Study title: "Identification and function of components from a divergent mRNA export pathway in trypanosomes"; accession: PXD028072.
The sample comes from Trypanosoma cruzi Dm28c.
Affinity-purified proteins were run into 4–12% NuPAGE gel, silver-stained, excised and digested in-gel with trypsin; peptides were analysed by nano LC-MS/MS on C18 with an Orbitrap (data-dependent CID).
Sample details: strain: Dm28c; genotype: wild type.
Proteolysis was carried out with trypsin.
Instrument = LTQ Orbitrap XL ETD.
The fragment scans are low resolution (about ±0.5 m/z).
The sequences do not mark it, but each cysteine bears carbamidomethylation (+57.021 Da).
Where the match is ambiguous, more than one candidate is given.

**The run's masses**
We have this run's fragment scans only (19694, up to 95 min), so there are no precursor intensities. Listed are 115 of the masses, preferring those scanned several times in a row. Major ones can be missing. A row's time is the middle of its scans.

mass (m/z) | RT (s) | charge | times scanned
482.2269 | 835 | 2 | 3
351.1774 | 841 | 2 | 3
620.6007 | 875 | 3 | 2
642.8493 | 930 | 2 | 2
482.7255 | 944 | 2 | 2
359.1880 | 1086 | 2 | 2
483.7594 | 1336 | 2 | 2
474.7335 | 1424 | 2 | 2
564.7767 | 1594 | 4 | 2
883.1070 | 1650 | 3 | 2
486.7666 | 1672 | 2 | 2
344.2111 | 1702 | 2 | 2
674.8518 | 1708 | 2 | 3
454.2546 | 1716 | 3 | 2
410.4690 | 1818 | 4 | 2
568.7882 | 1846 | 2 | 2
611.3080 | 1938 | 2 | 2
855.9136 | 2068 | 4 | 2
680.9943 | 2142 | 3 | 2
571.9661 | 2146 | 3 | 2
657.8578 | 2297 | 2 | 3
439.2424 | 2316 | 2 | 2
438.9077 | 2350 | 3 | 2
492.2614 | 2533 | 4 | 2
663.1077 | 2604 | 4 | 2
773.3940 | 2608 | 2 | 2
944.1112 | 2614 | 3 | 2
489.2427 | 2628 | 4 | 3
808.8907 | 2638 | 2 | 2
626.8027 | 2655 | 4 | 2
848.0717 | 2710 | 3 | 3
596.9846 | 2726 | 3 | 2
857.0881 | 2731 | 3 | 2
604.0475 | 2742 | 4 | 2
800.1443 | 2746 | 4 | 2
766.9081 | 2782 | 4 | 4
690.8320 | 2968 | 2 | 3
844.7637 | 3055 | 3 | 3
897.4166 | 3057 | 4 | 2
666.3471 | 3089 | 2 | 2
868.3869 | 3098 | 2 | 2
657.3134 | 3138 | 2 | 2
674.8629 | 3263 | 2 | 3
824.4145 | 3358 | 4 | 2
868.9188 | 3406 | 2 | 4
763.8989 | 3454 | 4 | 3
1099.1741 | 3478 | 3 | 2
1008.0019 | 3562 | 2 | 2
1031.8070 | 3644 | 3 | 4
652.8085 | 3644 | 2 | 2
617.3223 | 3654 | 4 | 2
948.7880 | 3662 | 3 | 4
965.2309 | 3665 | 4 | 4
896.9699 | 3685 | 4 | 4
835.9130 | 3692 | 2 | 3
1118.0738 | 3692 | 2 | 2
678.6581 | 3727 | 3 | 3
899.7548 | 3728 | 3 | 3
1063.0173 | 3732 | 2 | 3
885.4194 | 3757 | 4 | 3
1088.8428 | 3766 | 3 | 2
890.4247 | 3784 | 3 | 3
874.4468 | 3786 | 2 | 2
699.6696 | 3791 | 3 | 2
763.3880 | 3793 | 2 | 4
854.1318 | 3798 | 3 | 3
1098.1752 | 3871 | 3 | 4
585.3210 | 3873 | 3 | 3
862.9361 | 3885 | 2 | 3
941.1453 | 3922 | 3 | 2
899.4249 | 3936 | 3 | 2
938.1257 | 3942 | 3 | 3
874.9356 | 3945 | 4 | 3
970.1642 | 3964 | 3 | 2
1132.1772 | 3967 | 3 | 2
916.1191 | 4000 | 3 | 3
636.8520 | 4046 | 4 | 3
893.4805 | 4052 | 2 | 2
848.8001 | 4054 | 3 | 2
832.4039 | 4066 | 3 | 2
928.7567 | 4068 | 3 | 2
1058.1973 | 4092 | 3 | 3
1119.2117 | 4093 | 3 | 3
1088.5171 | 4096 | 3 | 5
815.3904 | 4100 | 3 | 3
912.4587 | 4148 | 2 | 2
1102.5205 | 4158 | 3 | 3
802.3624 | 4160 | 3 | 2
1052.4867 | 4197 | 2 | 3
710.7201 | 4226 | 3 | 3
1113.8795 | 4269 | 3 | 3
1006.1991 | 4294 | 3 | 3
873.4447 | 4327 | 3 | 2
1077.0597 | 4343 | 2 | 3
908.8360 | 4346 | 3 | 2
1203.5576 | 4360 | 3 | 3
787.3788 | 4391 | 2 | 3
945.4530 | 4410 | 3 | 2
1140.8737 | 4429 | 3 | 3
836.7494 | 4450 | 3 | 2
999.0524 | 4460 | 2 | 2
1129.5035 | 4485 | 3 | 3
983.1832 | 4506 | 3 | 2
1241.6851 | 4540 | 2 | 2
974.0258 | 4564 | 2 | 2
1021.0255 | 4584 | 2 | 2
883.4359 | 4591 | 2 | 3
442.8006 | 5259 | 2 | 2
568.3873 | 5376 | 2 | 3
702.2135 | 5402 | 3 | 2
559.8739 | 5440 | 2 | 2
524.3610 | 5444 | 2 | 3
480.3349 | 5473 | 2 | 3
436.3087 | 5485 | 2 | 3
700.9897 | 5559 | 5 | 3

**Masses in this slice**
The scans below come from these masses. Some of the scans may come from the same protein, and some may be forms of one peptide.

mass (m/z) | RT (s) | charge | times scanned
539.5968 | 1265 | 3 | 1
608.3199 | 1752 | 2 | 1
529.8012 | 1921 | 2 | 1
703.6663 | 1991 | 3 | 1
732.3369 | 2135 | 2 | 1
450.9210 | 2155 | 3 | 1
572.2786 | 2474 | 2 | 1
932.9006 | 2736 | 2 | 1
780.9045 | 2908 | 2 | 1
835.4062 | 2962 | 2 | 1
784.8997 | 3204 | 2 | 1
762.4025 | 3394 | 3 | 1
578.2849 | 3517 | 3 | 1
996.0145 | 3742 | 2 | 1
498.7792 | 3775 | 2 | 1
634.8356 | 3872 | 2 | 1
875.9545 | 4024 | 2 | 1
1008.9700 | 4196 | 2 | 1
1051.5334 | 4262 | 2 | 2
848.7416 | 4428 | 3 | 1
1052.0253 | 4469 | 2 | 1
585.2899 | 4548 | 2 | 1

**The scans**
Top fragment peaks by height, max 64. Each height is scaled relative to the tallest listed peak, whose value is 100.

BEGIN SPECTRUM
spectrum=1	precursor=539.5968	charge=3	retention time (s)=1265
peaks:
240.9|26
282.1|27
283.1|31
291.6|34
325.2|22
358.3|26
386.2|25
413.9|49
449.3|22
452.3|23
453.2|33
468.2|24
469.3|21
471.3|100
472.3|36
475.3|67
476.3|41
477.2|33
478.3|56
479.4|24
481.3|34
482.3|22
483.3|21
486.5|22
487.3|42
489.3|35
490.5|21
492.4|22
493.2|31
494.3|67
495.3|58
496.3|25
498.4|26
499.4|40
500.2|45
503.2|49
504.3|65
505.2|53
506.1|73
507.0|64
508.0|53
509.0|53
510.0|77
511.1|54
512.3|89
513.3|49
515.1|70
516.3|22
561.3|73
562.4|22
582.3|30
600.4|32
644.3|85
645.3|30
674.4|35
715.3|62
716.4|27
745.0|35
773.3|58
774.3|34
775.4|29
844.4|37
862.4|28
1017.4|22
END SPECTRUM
Labelled peaks: -
Putative IDs: no confident match

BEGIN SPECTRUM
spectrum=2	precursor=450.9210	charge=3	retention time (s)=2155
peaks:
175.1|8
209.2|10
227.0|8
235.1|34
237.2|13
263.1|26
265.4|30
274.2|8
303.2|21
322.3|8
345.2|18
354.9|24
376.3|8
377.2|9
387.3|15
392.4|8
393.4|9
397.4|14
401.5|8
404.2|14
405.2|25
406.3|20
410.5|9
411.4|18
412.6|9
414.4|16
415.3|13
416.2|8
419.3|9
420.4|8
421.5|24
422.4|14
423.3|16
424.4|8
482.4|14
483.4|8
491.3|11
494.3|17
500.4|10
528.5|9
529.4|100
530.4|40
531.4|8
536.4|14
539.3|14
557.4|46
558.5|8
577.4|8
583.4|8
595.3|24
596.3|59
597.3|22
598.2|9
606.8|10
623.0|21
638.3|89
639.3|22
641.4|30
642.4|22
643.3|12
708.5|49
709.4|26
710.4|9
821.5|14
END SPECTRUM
Labelled peaks: 175.1 (y(1)), 274.2 (y(2)), 345.2 (y(3)), 482.4 (y(4)), 539.3 (y(5)), 596.3 (y(6)), 557.4 (y(11)(2+)), 606.8 (y(12)(2+)), 237.2 (b(2)), 494.3 (b(5)), 641.4 (b(6)), 377.2 (b(4)-H2O), 397.4 (b(8)-H2O(2+)), 209.2 (a(2)), 597.3 (y(6) M+1)
Putative IDs:
- HVTGVFLGGHAVR as its M+1 isotope | confident

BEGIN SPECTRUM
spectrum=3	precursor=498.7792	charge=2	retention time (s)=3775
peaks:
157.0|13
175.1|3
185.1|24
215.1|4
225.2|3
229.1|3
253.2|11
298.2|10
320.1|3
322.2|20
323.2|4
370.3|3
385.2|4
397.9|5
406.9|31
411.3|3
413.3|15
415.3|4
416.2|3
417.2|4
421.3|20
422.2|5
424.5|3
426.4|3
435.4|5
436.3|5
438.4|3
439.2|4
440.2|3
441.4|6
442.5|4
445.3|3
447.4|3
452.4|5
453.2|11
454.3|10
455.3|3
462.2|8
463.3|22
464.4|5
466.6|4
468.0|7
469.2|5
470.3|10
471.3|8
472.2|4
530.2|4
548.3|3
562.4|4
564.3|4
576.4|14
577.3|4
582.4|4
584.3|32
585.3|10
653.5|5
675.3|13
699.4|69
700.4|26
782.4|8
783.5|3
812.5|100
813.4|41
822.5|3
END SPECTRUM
Labelled peaks: 175.1 (y(1)), 322.2 (y(2)), 421.3 (y(3)), 584.3 (y(4)), 699.4 (y(5)), 812.5 (y(6)), 406.9 (y(6)(2+)), 463.3 (y(7)(2+)), 185.1 (b(2)), 298.2 (b(3)), 413.3 (b(4)), 576.4 (b(5)), 675.3 (b(6)), 822.5 (b(7)), 548.3 (a(5)), 157.0 (y(1)-H2O or a(2)), 422.2 (y(3) M+1), 577.3 (b(5) M+1), 585.3 (y(4) M+1), 700.4 (y(5) M+1), 813.4 (y(6) M+1)
Putative IDs:
- ALLDYVFR | confident

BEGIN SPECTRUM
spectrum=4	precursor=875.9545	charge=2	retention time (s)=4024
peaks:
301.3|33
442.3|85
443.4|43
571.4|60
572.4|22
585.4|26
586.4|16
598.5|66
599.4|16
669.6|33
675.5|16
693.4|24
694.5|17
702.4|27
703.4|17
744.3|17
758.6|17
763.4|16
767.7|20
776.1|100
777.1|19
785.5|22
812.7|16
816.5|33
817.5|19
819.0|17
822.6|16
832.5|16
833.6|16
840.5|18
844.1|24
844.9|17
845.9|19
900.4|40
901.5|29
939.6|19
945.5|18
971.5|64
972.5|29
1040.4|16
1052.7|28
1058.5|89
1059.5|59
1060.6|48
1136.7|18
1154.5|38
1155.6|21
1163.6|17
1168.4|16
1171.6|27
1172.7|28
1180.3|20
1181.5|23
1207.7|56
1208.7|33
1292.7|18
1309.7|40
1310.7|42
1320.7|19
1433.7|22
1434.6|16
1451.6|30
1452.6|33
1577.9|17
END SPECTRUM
Labelled peaks: 442.3 (y(4)), 571.4 (y(5)), 785.5 (y(7)), 900.4 (y(8)), 971.5 (y(9)), 1058.5 (y(10)), 1171.6 (y(11)), 840.5 (y(15)(2+)), 693.4 (b(6)), 1309.7 (b(12)), 1154.5 (y(11)-NH3), 675.5 (b(6)-H2O), 572.4 (y(5) M+1), 901.5 (y(8) M+1), 972.5 (y(9) M+1), 1059.5 (y(10) M+1), 1155.6 (y(11)-NH3 M+1)
Putative IDs:
- AFLTFLSADDVEPAVR | confident

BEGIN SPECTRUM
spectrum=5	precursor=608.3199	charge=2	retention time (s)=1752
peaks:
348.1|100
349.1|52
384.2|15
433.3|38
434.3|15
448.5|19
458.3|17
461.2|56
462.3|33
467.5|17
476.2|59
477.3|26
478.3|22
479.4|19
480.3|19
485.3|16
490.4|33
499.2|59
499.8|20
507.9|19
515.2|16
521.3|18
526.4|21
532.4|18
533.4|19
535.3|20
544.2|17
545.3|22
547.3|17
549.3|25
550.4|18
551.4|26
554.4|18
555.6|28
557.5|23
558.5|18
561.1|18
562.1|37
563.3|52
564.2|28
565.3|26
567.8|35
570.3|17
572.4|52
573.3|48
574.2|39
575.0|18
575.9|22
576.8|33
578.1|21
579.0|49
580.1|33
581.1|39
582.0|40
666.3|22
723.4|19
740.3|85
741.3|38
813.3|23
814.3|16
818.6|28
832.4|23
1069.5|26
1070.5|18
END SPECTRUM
Labelled peaks: 476.2 (y(4)), 832.4 (y(8)), 384.2 (b(3)), 740.3 (b(7)), 1069.5 (b(10)), 458.3 (y(4)-H2O), 723.4 (b(7)-NH3), 551.4 (y(10)(2+) or b(5)-NH3), 477.3 (y(4) M+1), 741.3 (b(7) M+1), 1070.5 (b(10) M+1)
Putative IDs:
- NRLPSGDLSEK | probable

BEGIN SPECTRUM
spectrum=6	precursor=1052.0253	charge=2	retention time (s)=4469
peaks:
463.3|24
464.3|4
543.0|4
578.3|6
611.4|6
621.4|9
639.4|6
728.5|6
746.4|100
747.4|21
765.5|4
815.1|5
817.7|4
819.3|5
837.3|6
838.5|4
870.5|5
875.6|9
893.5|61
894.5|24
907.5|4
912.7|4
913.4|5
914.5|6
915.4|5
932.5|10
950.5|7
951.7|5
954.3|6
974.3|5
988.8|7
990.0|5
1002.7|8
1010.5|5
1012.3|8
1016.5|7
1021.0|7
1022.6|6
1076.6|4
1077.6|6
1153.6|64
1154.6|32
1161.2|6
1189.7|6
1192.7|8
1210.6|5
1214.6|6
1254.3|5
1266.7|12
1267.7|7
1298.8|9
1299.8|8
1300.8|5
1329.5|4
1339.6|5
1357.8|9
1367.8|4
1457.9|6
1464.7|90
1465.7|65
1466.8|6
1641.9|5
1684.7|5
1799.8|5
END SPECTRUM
Labelled peaks: 463.3 (y(4)), 578.3 (y(5)), 746.4 (y(7)), 893.5 (y(8)), 1153.6 (y(10)), 1266.7 (y(11)), 1367.8 (y(12)), 1464.7 (y(13)), 639.4 (b(6)), 837.3 (b(8)), 950.5 (b(9)), 1210.6 (b(11)), 1357.8 (b(12)), 728.5 (y(7)-H2O), 875.6 (y(8)-H2O), 1022.6 (y(9)-H2O), 621.4 (b(6)-H2O), 819.3 (b(8)-H2O), 932.5 (b(9)-H2O), 1192.7 (b(11)-H2O), 1339.6 (b(12)-H2O), 611.4 (a(6)), 464.3 (y(4) M+1), 747.4 (y(7) M+1), 838.5 (b(8) M+1), 894.5 (y(8) M+1), 1154.6 (y(10) M+1), 1267.7 (y(11) M+1), 1465.7 (y(13) M+1)
Putative IDs:
- FGVN(deam)GYPTILFFPADSQTK | probable

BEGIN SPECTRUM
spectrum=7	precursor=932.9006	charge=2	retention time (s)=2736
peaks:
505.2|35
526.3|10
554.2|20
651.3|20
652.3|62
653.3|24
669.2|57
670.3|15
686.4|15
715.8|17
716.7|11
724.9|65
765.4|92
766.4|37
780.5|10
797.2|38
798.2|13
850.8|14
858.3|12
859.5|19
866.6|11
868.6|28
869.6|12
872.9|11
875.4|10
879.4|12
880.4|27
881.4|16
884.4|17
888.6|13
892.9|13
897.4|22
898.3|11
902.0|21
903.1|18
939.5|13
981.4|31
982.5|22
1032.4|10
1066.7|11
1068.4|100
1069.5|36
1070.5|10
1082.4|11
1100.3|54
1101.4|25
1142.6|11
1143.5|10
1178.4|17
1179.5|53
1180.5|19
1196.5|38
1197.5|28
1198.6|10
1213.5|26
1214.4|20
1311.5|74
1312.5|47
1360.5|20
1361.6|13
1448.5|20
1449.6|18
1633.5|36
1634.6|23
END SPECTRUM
Labelled peaks: 505.2 (y(5)), 652.3 (y(6)), 765.4 (y(7)), 880.4 (y(8)), 981.4 (y(9)), 1068.4 (y(10)), 1196.5 (y(11)), 1311.5 (y(12)), 1448.5 (y(13)), 724.9 (y(13)(2+)), 868.6 (y(16)(2+)), 554.2 (b(5)), 669.2 (b(6)), 797.2 (b(7)), 884.4 (b(8)), 1100.3 (b(10)), 1213.5 (b(11)), 1360.5 (b(12)), 1633.5 (b(15)), 1179.5 (y(11)-NH3), 1082.4 (b(10)-H2O), 653.3 (y(6) M+1), 670.3 (b(6) M+1), 766.4 (y(7) M+1), 798.2 (b(7) M+1), 881.4 (y(8) M+1), 982.5 (y(9) M+1), 1069.5 (y(10) M+1), 1101.4 (b(10) M+1), 1180.5 (y(11)-NH3 M+1), 1197.5 (y(11) M+1), 1214.4 (b(11) M+1), 1312.5 (y(12) M+1), 1361.6 (b(12) M+1), 1449.6 (y(13) M+1), 1634.6 (b(15) M+1)
Putative IDs:
- (ac)-SGTEHDQSTDIFSADGR | confident

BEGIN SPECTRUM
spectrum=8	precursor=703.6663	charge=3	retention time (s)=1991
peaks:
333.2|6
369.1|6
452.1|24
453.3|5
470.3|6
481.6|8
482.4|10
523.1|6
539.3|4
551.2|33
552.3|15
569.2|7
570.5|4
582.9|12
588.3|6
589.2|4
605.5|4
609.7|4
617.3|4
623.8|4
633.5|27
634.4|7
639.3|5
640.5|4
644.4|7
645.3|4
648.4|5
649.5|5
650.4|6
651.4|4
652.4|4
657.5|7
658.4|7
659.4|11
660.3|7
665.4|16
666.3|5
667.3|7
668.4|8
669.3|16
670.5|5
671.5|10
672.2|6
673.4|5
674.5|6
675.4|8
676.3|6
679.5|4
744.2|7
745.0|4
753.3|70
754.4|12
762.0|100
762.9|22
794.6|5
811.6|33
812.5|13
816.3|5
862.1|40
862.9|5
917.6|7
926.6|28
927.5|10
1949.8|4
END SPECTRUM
Labelled peaks: 665.4 (y(5)), 333.2 (y(5)(2+)), 539.3 (y(9)(2+)), 582.9 (y(10)(2+)), 633.5 (y(11)(2+)), 762.0 (y(13)(2+)), 811.6 (y(14)(2+)), 862.1 (y(15)(2+)), 926.6 (y(16)(2+)), 551.2 (y(4)-NH3), 648.4 (y(5)-NH3), 369.1 (b(3)-H2O), 470.3 (b(4)-H2O), 657.5 (b(12)-H2O(2+)), 753.3 (y(13)-H2O(2+) or y(13)-NH3(2+)), 552.3 (y(4)-NH3 M+1)
Putative IDs:
- EQETVQETSDSPLPQQHR | confident

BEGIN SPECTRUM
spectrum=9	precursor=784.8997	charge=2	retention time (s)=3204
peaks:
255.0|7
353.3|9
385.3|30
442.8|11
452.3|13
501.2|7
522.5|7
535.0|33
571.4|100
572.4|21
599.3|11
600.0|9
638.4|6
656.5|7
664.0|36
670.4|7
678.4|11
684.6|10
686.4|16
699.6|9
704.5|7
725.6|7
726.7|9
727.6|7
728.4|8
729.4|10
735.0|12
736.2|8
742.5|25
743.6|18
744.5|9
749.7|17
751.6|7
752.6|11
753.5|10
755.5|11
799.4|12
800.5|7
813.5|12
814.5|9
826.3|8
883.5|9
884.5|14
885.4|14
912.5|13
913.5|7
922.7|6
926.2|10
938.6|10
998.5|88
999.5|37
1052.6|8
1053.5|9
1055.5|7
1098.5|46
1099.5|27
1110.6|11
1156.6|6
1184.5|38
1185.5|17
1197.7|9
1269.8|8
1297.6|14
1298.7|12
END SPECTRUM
Labelled peaks: 385.3 (y(3)), 571.4 (y(5)), 686.4 (y(6)), 799.4 (y(7)), 535.0 (y(9)(2+)), 1197.7 (y(10)), 599.3 (y(10)(2+)), 664.0 (y(11)(2+)), 728.4 (y(12)(2+)), 501.2 (b(4)), 883.5 (b(7)), 998.5 (b(8)), 1055.5 (b(9)), 1184.5 (b(10)), 1297.6 (b(11)), 1156.6 (a(10)), 572.4 (y(5) M+1), 800.5 (y(7) M+1), 999.5 (b(8) M+1), 1185.5 (b(10) M+1), 1298.7 (b(11) M+1)
Putative IDs:
- (ac)-AEEELRIDGEIPR | confident

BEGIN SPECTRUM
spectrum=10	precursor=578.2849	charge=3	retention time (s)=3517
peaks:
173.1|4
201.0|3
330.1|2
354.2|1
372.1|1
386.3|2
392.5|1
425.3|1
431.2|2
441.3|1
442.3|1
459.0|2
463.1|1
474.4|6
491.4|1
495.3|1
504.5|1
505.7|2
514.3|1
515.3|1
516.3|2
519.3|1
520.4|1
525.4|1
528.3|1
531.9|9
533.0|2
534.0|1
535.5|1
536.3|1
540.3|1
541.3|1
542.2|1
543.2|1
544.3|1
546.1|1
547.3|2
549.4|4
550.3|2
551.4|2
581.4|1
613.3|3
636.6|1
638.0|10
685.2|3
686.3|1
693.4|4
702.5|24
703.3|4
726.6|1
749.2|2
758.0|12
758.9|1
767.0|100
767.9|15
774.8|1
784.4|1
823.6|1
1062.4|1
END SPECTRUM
Labelled peaks: 685.2 (y(6)), 474.4 (y(8)(2+)), 531.9 (y(9)(2+)), 638.0 (y(11)(2+)), 702.5 (y(12)(2+)), 767.0 (y(13)(2+)), 549.4 (y(14)(3+)), 201.0 (b(2)), 693.4 (y(12)-H2O(2+)), 758.0 (y(13)-H2O(2+)), 173.1 (a(2)), 686.3 (y(6) M+1)
Putative IDs:
- SLEELVDYVNEHTGK | confident

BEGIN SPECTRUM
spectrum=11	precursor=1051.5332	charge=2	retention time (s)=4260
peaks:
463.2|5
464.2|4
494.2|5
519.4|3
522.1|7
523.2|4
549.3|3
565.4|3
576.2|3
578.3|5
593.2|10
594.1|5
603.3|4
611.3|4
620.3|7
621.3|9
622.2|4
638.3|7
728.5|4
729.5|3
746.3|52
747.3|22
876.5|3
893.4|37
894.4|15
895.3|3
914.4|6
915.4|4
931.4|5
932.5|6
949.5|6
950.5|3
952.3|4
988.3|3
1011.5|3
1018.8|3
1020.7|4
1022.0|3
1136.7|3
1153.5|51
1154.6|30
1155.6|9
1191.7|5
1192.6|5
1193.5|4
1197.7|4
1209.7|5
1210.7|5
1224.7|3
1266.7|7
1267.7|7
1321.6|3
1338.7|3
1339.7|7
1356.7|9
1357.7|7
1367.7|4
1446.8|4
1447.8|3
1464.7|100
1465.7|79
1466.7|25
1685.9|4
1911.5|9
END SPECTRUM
Compared with scan 6, the neutral mass is about 0.98 Da lighter. Shared peaks include that scan's y(4), y(5), y(7), y(8), y(10), y(11), y(12) and y(13).
Labelled peaks: 463.2 (y(4)), 578.3 (y(5)), 746.3 (y(7)), 893.4 (y(8)), 1153.5 (y(10)), 1266.7 (y(11)), 1367.7 (y(12)), 1464.7 (y(13)), 638.3 (b(6)), 949.5 (b(9)), 1209.7 (b(11)), 1356.7 (b(12)), 1446.8 (y(13)-H2O), 620.3 (b(6)-H2O), 621.3 (b(6)-NH3), 931.4 (b(9)-H2O), 932.5 (b(9)-NH3), 1191.7 (b(11)-H2O), 1192.6 (b(11)-NH3), 1338.7 (b(12)-H2O), 1339.7 (b(12)-NH3), 622.2 (b(6)-NH3 M+1), 747.3 (y(7) M+1), 894.4 (y(8) M+1), 950.5 (b(9) M+1), 1154.6 (y(10) M+1), 1193.5 (b(11)-NH3 M+1), 1210.7 (b(11) M+1), 1267.7 (y(11) M+1), 1357.7 (b(12) M+1), 1465.7 (y(13) M+1)
Putative IDs:
- FGVNGYPTILFFPADSQTK | probable

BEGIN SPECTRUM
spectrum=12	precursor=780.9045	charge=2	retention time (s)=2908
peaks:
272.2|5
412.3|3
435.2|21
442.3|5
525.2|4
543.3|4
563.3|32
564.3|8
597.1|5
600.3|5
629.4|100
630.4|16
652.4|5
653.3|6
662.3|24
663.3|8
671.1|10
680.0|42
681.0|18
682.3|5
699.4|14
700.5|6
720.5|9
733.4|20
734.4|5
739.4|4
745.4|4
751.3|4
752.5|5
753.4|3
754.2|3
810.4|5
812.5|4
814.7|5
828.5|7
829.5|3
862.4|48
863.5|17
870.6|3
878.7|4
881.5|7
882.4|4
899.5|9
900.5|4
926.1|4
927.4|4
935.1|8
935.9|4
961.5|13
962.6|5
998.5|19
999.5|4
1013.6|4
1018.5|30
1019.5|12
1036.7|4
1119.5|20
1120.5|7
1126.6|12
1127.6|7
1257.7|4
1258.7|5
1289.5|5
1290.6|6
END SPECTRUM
Labelled peaks: 272.2 (y(2)), 435.2 (y(3)), 563.3 (y(4)), 662.3 (y(5)), 733.4 (y(6)), 862.4 (y(7)), 961.5 (y(8)), 1018.5 (y(9)), 1119.5 (y(10)), 745.4 (y(14)(2+)), 442.3 (b(5)), 543.3 (b(6)), 600.3 (b(7)), 699.4 (b(8)), 828.5 (b(9)), 899.5 (b(10)), 998.5 (b(11)), 1126.6 (b(12)), 1289.5 (b(13)), 525.2 (b(6)-H2O), 810.4 (b(9)-H2O), 881.5 (b(10)-H2O), 564.3 (y(4) M+1), 663.3 (y(5) M+1), 700.5 (b(8) M+1), 734.4 (y(6) M+1), 829.5 (b(9) M+1), 863.5 (y(7) M+1), 882.4 (b(10)-H2O M+1), 900.5 (b(10) M+1), 962.6 (y(8) M+1), 999.5 (b(11) M+1), 1019.5 (y(9) M+1), 1120.5 (y(10) M+1), 1127.6 (b(12) M+1)
Putative IDs:
- AAADLTGVEAVQYPR | confident

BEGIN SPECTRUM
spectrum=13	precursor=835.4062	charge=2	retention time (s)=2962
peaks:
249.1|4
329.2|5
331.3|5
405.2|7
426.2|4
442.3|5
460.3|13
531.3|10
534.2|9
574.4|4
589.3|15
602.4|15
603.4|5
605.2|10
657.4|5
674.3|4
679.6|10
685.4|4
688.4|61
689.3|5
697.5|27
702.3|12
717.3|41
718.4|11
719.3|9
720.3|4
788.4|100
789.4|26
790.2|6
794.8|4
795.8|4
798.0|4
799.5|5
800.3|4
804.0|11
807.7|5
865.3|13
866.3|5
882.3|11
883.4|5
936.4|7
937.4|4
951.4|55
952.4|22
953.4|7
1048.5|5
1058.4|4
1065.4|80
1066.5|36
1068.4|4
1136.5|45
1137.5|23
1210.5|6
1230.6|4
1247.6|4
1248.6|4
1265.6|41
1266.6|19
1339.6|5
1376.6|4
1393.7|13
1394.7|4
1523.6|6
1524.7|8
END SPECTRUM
Labelled peaks: 331.3 (y(3)), 460.3 (y(4)), 531.3 (y(5)), 602.4 (y(6)), 717.3 (y(7)), 788.4 (y(8)), 951.4 (y(9)), 1065.4 (y(10)), 1136.5 (y(11)), 1265.6 (y(12)), 1393.7 (y(13)), 697.5 (y(13)(2+)), 405.2 (b(3)), 534.2 (b(4)), 605.2 (b(5)), 719.3 (b(6)), 882.3 (b(7)), 953.4 (b(8)), 1068.4 (b(9)), 1210.5 (b(11)), 1339.6 (b(12)), 1523.6 (b(14)), 442.3 (y(4)-H2O), 1048.5 (y(10)-NH3), 1247.6 (y(12)-H2O), 1248.6 (y(12)-NH3), 1376.6 (y(13)-NH3), 688.4 (y(13)-H2O(2+)), 702.3 (b(6)-NH3), 865.3 (b(7)-NH3), 936.4 (b(8)-NH3), 249.1 (a(2)), 603.4 (y(6) M+1), 718.4 (y(7) M+1), 720.3 (b(6) M+1), 789.4 (y(8) M+1), 866.3 (b(7)-NH3 M+1), 883.4 (b(7) M+1), 937.4 (b(8)-NH3 M+1), 952.4 (y(9) M+1), 1066.5 (y(10) M+1), 1137.5 (y(11) M+1), 1266.6 (y(12) M+1), 1394.7 (y(13) M+1)
Putative IDs:
- YLQEANYADAAEALK | confident

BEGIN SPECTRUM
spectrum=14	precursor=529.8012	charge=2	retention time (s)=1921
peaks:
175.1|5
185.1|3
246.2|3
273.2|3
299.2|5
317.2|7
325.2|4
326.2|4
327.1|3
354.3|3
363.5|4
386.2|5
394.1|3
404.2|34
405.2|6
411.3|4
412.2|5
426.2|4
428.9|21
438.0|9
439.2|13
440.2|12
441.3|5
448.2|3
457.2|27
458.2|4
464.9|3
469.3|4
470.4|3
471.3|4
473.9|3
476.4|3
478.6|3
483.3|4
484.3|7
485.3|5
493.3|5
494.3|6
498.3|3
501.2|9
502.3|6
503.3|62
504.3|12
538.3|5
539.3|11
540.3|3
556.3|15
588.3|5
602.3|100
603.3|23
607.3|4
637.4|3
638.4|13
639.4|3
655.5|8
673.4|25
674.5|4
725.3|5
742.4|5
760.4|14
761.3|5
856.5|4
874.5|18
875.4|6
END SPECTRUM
Labelled peaks: 175.1 (y(1)), 246.2 (y(2)), 317.2 (y(3)), 404.2 (y(4)), 503.3 (y(5)), 602.3 (y(6)), 673.4 (y(7)), 760.4 (y(8)), 874.5 (y(9)), 438.0 (y(9)(2+)), 185.1 (b(2)), 457.2 (b(5)), 556.3 (b(6)), 428.9 (y(9)-H2O(2+)), 439.2 (b(5)-H2O), 538.3 (b(6)-H2O), 539.3 (b(6)-NH3), 637.4 (b(7)-H2O), 638.4 (b(7)-NH3), 725.3 (b(8)-NH3), 405.2 (y(4) M+1), 458.2 (b(5) M+1), 504.3 (y(5) M+1), 540.3 (b(6)-NH3 M+1), 603.3 (y(6) M+1), 639.4 (b(7)-NH3 M+1), 674.5 (y(7) M+1), 761.3 (y(8) M+1), 875.4 (y(9) M+1)
Putative IDs:
- LANSAVVSAAR | confident

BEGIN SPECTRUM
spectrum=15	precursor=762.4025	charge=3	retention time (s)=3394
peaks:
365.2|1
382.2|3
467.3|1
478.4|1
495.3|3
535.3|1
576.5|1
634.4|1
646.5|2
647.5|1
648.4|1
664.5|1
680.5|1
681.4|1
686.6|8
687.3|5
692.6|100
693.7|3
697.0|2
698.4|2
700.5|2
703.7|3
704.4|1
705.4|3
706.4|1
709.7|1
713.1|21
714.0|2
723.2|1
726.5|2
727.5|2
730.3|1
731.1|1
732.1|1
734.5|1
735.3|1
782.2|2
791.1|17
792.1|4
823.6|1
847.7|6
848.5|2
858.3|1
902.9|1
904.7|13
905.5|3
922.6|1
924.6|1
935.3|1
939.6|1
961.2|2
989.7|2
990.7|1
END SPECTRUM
Labelled peaks: 713.1 (y(12)(2+)), 791.1 (y(14)(2+)), 847.7 (y(15)(2+)), 904.7 (y(16)(2+)), 961.2 (y(17)(2+)), 692.6 (y(19)(3+)), 705.4 (b(7)), 687.3 (b(7)-H2O), 706.4 (b(7) M+1)
Putative IDs:
- (pyro)-QVPGLNIGVPHEHTYAVELTK | confident

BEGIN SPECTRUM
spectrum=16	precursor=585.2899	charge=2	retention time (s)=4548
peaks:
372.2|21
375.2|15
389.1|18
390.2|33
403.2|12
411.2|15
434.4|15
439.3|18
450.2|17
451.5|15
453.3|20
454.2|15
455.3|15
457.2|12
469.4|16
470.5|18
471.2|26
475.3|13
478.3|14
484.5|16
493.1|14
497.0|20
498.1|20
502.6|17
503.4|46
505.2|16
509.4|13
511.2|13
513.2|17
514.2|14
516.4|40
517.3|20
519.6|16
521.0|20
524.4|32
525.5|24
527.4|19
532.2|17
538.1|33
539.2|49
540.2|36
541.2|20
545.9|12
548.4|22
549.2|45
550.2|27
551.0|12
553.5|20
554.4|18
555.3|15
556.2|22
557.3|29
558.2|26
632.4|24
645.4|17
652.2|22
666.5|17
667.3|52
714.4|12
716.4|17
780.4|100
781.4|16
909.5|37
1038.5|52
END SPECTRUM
Labelled peaks: 390.2 (y(3)), 503.4 (y(4)), 632.4 (y(5)), 375.2 (b(3)), 667.3 (b(5)), 780.4 (b(6)), 909.5 (b(7)), 1038.5 (b(8)), 781.4 (b(6) M+1)
Putative IDs:
- NFLYEIEEL | confident

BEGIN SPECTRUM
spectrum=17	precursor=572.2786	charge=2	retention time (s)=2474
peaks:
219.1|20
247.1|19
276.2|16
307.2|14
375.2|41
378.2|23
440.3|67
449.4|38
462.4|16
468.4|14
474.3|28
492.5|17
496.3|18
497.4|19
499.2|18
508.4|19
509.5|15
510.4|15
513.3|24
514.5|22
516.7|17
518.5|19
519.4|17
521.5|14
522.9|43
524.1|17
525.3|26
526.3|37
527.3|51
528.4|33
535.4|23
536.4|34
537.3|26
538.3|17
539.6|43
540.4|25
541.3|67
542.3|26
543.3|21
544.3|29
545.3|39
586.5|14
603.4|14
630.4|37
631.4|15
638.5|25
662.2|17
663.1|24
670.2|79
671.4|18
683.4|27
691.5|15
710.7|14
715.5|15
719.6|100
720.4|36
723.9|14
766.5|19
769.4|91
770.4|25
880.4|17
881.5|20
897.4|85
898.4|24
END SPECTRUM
Labelled peaks: 307.2 (y(2)), 378.2 (y(3)), 541.3 (y(4)), 670.2 (y(5)), 769.4 (y(6)), 897.4 (y(7)), 449.4 (y(7)(2+)), 522.9 (y(8)(2+)), 247.1 (b(2)), 375.2 (b(3)), 474.3 (b(4)), 603.4 (b(5)), 766.5 (b(6)), 880.4 (y(7)-NH3), 219.1 (a(2)), 542.3 (y(4) M+1), 671.4 (y(5) M+1), 770.4 (y(6) M+1), 898.4 (y(7) M+1)
Putative IDs:
- VFQVEYACK | confident

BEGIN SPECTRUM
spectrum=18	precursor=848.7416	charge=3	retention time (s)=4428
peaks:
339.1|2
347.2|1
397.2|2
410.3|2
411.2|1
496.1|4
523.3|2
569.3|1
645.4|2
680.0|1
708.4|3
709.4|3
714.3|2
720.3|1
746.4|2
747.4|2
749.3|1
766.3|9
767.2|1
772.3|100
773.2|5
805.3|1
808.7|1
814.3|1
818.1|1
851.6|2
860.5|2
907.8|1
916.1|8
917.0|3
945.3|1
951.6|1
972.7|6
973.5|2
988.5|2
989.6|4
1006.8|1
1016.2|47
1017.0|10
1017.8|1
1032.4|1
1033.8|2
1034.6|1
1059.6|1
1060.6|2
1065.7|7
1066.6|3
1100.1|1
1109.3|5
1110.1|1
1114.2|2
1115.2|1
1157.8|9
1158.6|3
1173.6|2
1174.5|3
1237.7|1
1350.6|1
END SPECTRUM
Labelled peaks: 766.3 (y(14)(2+)), 916.1 (y(17)(2+)), 972.7 (y(18)(2+)), 1016.2 (y(19)(2+)), 1065.7 (y(20)(2+)), 1109.3 (y(21)(2+)), 1157.8 (y(22)(2+)), 772.3 (y(22)(3+)), 988.5 (b(19)(2+)), 397.2 (b(4)-H2O), 496.1 (b(5)-H2O)
Putative IDs:
- DDPSVSLEGIVDLTASNFDEHVGK | probable

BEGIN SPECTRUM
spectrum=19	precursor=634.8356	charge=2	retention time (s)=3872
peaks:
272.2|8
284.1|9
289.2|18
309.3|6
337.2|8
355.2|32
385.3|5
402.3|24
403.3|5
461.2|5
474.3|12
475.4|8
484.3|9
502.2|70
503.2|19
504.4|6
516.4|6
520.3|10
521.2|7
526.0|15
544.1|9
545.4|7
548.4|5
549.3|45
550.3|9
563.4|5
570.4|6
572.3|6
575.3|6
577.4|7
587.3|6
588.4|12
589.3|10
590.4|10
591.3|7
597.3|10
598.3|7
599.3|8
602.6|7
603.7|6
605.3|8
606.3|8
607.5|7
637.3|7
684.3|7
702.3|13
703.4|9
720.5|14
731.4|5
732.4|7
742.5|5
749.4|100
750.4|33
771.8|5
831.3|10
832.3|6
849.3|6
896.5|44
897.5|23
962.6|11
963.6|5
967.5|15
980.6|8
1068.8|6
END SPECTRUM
Labelled peaks: 289.2 (y(2)), 402.3 (y(3)), 549.3 (y(4)), 749.4 (y(6)), 896.5 (y(7)), 967.5 (y(8)), 484.3 (y(8)(2+)), 570.4 (y(10)(2+)), 520.3 (b(5)), 720.5 (b(7)), 980.6 (b(9)), 272.2 (y(2)-NH3), 731.4 (y(6)-H2O), 732.4 (y(6)-NH3), 526.0 (y(9)-H2O(2+)), 284.1 (b(3)-H2O), 355.2 (b(4)-H2O), 502.2 (b(5)-H2O), 702.3 (b(7)-H2O), 849.3 (b(8)-H2O), 605.3 (a(6)), 403.3 (y(3) M+1), 503.2 (b(5)-H2O M+1), 550.3 (y(4) M+1), 750.4 (y(6) M+1), 897.5 (y(7) M+1)
Putative IDs:
- EATAFLSFLNR | probable

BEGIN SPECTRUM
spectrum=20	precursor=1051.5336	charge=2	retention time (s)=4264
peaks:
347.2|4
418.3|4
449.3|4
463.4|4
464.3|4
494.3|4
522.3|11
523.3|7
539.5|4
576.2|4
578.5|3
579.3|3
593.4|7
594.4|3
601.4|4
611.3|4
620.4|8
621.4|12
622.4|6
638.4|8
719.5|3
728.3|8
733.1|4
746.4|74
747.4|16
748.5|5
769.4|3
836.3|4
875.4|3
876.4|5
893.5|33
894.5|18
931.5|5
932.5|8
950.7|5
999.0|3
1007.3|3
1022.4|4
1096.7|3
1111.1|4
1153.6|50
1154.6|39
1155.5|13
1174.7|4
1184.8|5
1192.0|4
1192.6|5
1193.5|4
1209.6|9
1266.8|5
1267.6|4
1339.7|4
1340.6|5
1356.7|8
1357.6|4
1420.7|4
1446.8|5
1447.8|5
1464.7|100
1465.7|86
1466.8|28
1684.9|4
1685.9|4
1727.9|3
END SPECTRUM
Same precursor as scan 11 and at about the same time. The peaks in common include that scan's b(11), b(12), y(4), y(7), y(8), y(10), y(11) and y(13).
Labelled peaks: 463.4 (y(4)), 746.4 (y(7)), 893.5 (y(8)), 1153.6 (y(10)), 1266.8 (y(11)), 1464.7 (y(13)), 733.1 (y(13)(2+)), 1684.9 (y(15)), 418.3 (b(4)), 638.4 (b(6)), 836.3 (b(8)), 1209.6 (b(11)), 1356.7 (b(12)), 728.3 (y(7)-H2O), 875.4 (y(8)-H2O), 876.4 (y(8)-NH3), 1446.8 (y(13)-H2O), 1447.8 (y(13)-NH3), 620.4 (b(6)-H2O), 621.4 (b(6)-NH3), 931.5 (b(9)-H2O), 932.5 (b(9)-NH3), 1192.6 (b(11)-NH3), 1339.7 (b(12)-NH3), 622.4 (b(6)-NH3 M+1), 747.4 (y(7) M+1), 894.5 (y(8) M+1), 1154.6 (y(10) M+1), 1193.5 (b(11)-NH3 M+1), 1267.6 (y(11) M+1), 1357.6 (b(12) M+1), 1465.7 (y(13) M+1), 1685.9 (y(15) M+1)
Putative IDs:
- FGVNGYPTILFFPADSQTK | probable

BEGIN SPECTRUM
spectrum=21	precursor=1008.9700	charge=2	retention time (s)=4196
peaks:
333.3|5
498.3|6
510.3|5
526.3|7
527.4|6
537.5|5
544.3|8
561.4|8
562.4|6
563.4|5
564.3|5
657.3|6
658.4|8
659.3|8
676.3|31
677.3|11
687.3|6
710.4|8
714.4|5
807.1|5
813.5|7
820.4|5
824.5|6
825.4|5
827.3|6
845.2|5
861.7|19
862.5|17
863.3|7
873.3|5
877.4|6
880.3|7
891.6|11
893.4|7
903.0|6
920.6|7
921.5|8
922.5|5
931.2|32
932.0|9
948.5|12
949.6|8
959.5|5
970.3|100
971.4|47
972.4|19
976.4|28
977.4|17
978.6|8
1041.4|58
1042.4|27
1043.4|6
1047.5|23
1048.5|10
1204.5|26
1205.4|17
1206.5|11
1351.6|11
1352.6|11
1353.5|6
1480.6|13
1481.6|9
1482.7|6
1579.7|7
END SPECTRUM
Labelled peaks: 687.3 (y(5)), 873.3 (y(6)), 970.3 (y(7)), 1041.4 (y(8)), 1204.5 (y(9)), 1351.6 (y(10)), 676.3 (y(10)(2+)), 1480.6 (y(11)), 1579.7 (y(12)), 931.2 (y(15)(2+)), 813.5 (b(8)), 976.4 (b(9)), 1047.5 (b(10)), 959.5 (b(9)-NH3), 948.5 (a(9)), 971.4 (y(7) M+1), 977.4 (b(9) M+1), 1042.4 (y(8) M+1), 1048.5 (b(10) M+1), 1205.4 (y(9) M+1), 1352.6 (y(10) M+1), 1481.6 (y(11) M+1)
Putative IDs:
- GVPALVEFYAPWCGYCK | confident

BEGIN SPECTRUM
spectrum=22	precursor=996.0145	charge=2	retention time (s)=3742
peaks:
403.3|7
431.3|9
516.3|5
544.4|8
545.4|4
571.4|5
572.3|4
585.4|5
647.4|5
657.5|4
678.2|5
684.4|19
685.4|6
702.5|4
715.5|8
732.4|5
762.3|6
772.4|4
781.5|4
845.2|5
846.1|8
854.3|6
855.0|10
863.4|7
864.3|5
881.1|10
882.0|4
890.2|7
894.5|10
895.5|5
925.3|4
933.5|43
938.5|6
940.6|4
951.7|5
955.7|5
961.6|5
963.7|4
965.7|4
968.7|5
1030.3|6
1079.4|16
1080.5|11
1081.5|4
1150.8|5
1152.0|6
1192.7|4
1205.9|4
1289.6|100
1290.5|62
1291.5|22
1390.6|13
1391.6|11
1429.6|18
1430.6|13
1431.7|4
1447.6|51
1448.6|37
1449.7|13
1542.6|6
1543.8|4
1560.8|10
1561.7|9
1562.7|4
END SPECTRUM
Labelled peaks: 647.4 (y(5)), 762.3 (y(6)), 863.4 (y(7)), 1079.4 (y(9)), 1192.7 (y(10)), 1289.6 (y(11)), 1390.6 (y(12)), 1447.6 (y(13)), 1560.8 (y(14)), 431.3 (b(4)), 544.4 (b(5)), 702.5 (b(7)), 1429.6 (y(13)-H2O), 881.1 (y(16)-H2O(2+)), 684.4 (b(7)-H2O), 781.5 (b(8)-H2O), 894.5 (b(9)-H2O), 403.3 (a(4)), 516.3 (a(5)), 545.4 (b(5) M+1), 864.3 (y(7) M+1), 895.5 (b(9)-H2O M+1), 1080.5 (y(9) M+1), 1290.5 (y(11) M+1), 1391.6 (y(12) M+1), 1448.6 (y(13) M+1), 1561.7 (y(14) M+1)
Putative IDs:
- IVAFIGTPLSETDEELEK | confident

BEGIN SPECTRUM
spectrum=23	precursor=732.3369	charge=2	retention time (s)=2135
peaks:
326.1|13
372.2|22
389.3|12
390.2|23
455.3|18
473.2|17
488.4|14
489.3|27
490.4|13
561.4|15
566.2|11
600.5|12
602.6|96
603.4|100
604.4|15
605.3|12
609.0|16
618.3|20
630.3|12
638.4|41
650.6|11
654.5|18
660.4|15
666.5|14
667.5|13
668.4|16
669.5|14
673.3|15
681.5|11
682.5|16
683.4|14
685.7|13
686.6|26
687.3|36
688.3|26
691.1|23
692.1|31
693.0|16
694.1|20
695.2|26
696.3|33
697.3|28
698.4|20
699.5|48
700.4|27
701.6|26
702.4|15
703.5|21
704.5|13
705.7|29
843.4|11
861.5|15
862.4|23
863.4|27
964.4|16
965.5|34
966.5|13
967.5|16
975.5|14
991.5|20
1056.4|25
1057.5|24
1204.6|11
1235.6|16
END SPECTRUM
Labelled peaks: -
Putative IDs: unknown

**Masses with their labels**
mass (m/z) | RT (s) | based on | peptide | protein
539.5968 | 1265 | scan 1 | unlabelled | -
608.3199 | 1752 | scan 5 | NRLPSGDLSEK | protein disulfide-isomerase (V5DR98)
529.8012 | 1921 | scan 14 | LANSAVVSAAR | Uncharacterized protein (A0A2V2XNI4)
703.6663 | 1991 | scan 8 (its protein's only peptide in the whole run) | EQETVQETSDSPLPQQHR | Mucin-associated surface protein (MASP) (V5BCQ7) (rests on one peptide)
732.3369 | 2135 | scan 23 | unlabelled | -
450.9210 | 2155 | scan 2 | HVTGVFLGGHAVR as its M+1 isotope | tccb
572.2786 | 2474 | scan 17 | VFQVEYACK | Proteasome alpha 7 subunit (V5AWB3)
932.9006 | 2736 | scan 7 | (ac)-SGTEHDQSTDIFSADGR | Proteasome alpha 7 subunit (V5AWB3)
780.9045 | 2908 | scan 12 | AAADLTGVEAVQYPR | protein disulfide-isomerase (V5DR98)
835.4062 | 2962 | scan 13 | YLQEANYADAAEALK | Uncharacterized protein (A0A2V2XNI4)
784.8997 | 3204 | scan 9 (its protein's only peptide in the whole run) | (ac)-AEEELRIDGEIPR | Nodulin-like domain-containing protein (A0A2V2VQ16) (rests on one peptide)
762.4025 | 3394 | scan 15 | (pyro)-QVPGLNIGVPHEHTYAVELTK | protein disulfide-isomerase (V5DR98)
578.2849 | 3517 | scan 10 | SLEELVDYVNEHTGK | protein disulfide-isomerase (V5DR98)
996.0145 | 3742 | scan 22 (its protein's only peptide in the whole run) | IVAFIGTPLSETDEELEK | Proteasome regulatory non-ATPase subunit (V5DQ49) (rests on one peptide)
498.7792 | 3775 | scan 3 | ALLDYVFR | Intraflagellar transport protein component (V5DTK4)
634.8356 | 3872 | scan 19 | EATAFLSFLNR | protein disulfide-isomerase (V5DR98)
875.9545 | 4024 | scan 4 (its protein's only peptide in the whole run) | AFLTFLSADDVEPAVR | Nuclear cap binding protein (V5DLF7) (rests on one peptide)
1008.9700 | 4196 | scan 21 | GVPALVEFYAPWCGYCK | protein disulfide-isomerase (V5DR98)
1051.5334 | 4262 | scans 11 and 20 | FGVNGYPTILFFPADSQTK | protein disulfide-isomerase (V5DR98)
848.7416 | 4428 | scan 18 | DDPSVSLEGIVDLTASNFDEHVGK | protein disulfide-isomerase (V5DR98)
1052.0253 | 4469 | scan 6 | FGVN(deam)GYPTILFFPADSQTK | protein disulfide-isomerase (V5DR98)
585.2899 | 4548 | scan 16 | NFLYEIEEL | Intraflagellar transport protein component (V5DTK4)

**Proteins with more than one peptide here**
- Scans 3 and 16: 2 peptides of Intraflagellar transport protein component (TCDM_00527, V5DTK4). These scans cover residues 424-431 and 584-592 of its 592 residues.
- Scans 5, 6, 10, 11, 12, 15, 18, 19, 20 and 21: 8 peptides of protein disulfide-isomerase (TCDM_14523, V5DR98). These scans cover residues 28-68, 105-123, 131-162, 254-279 and 313-327 of its 376 residues.
- Scans 7 and 17: 2 peptides of Proteasome alpha 7 subunit (TCDM_06617, V5AWB3). These scans cover residues 2-27 of its 238 residues.
- Scans 13 and 14: 2 peptides of Uncharacterized protein (C3747_1g233, A0A2V2XNI4). These scans cover residues 18-43 of its 459 residues.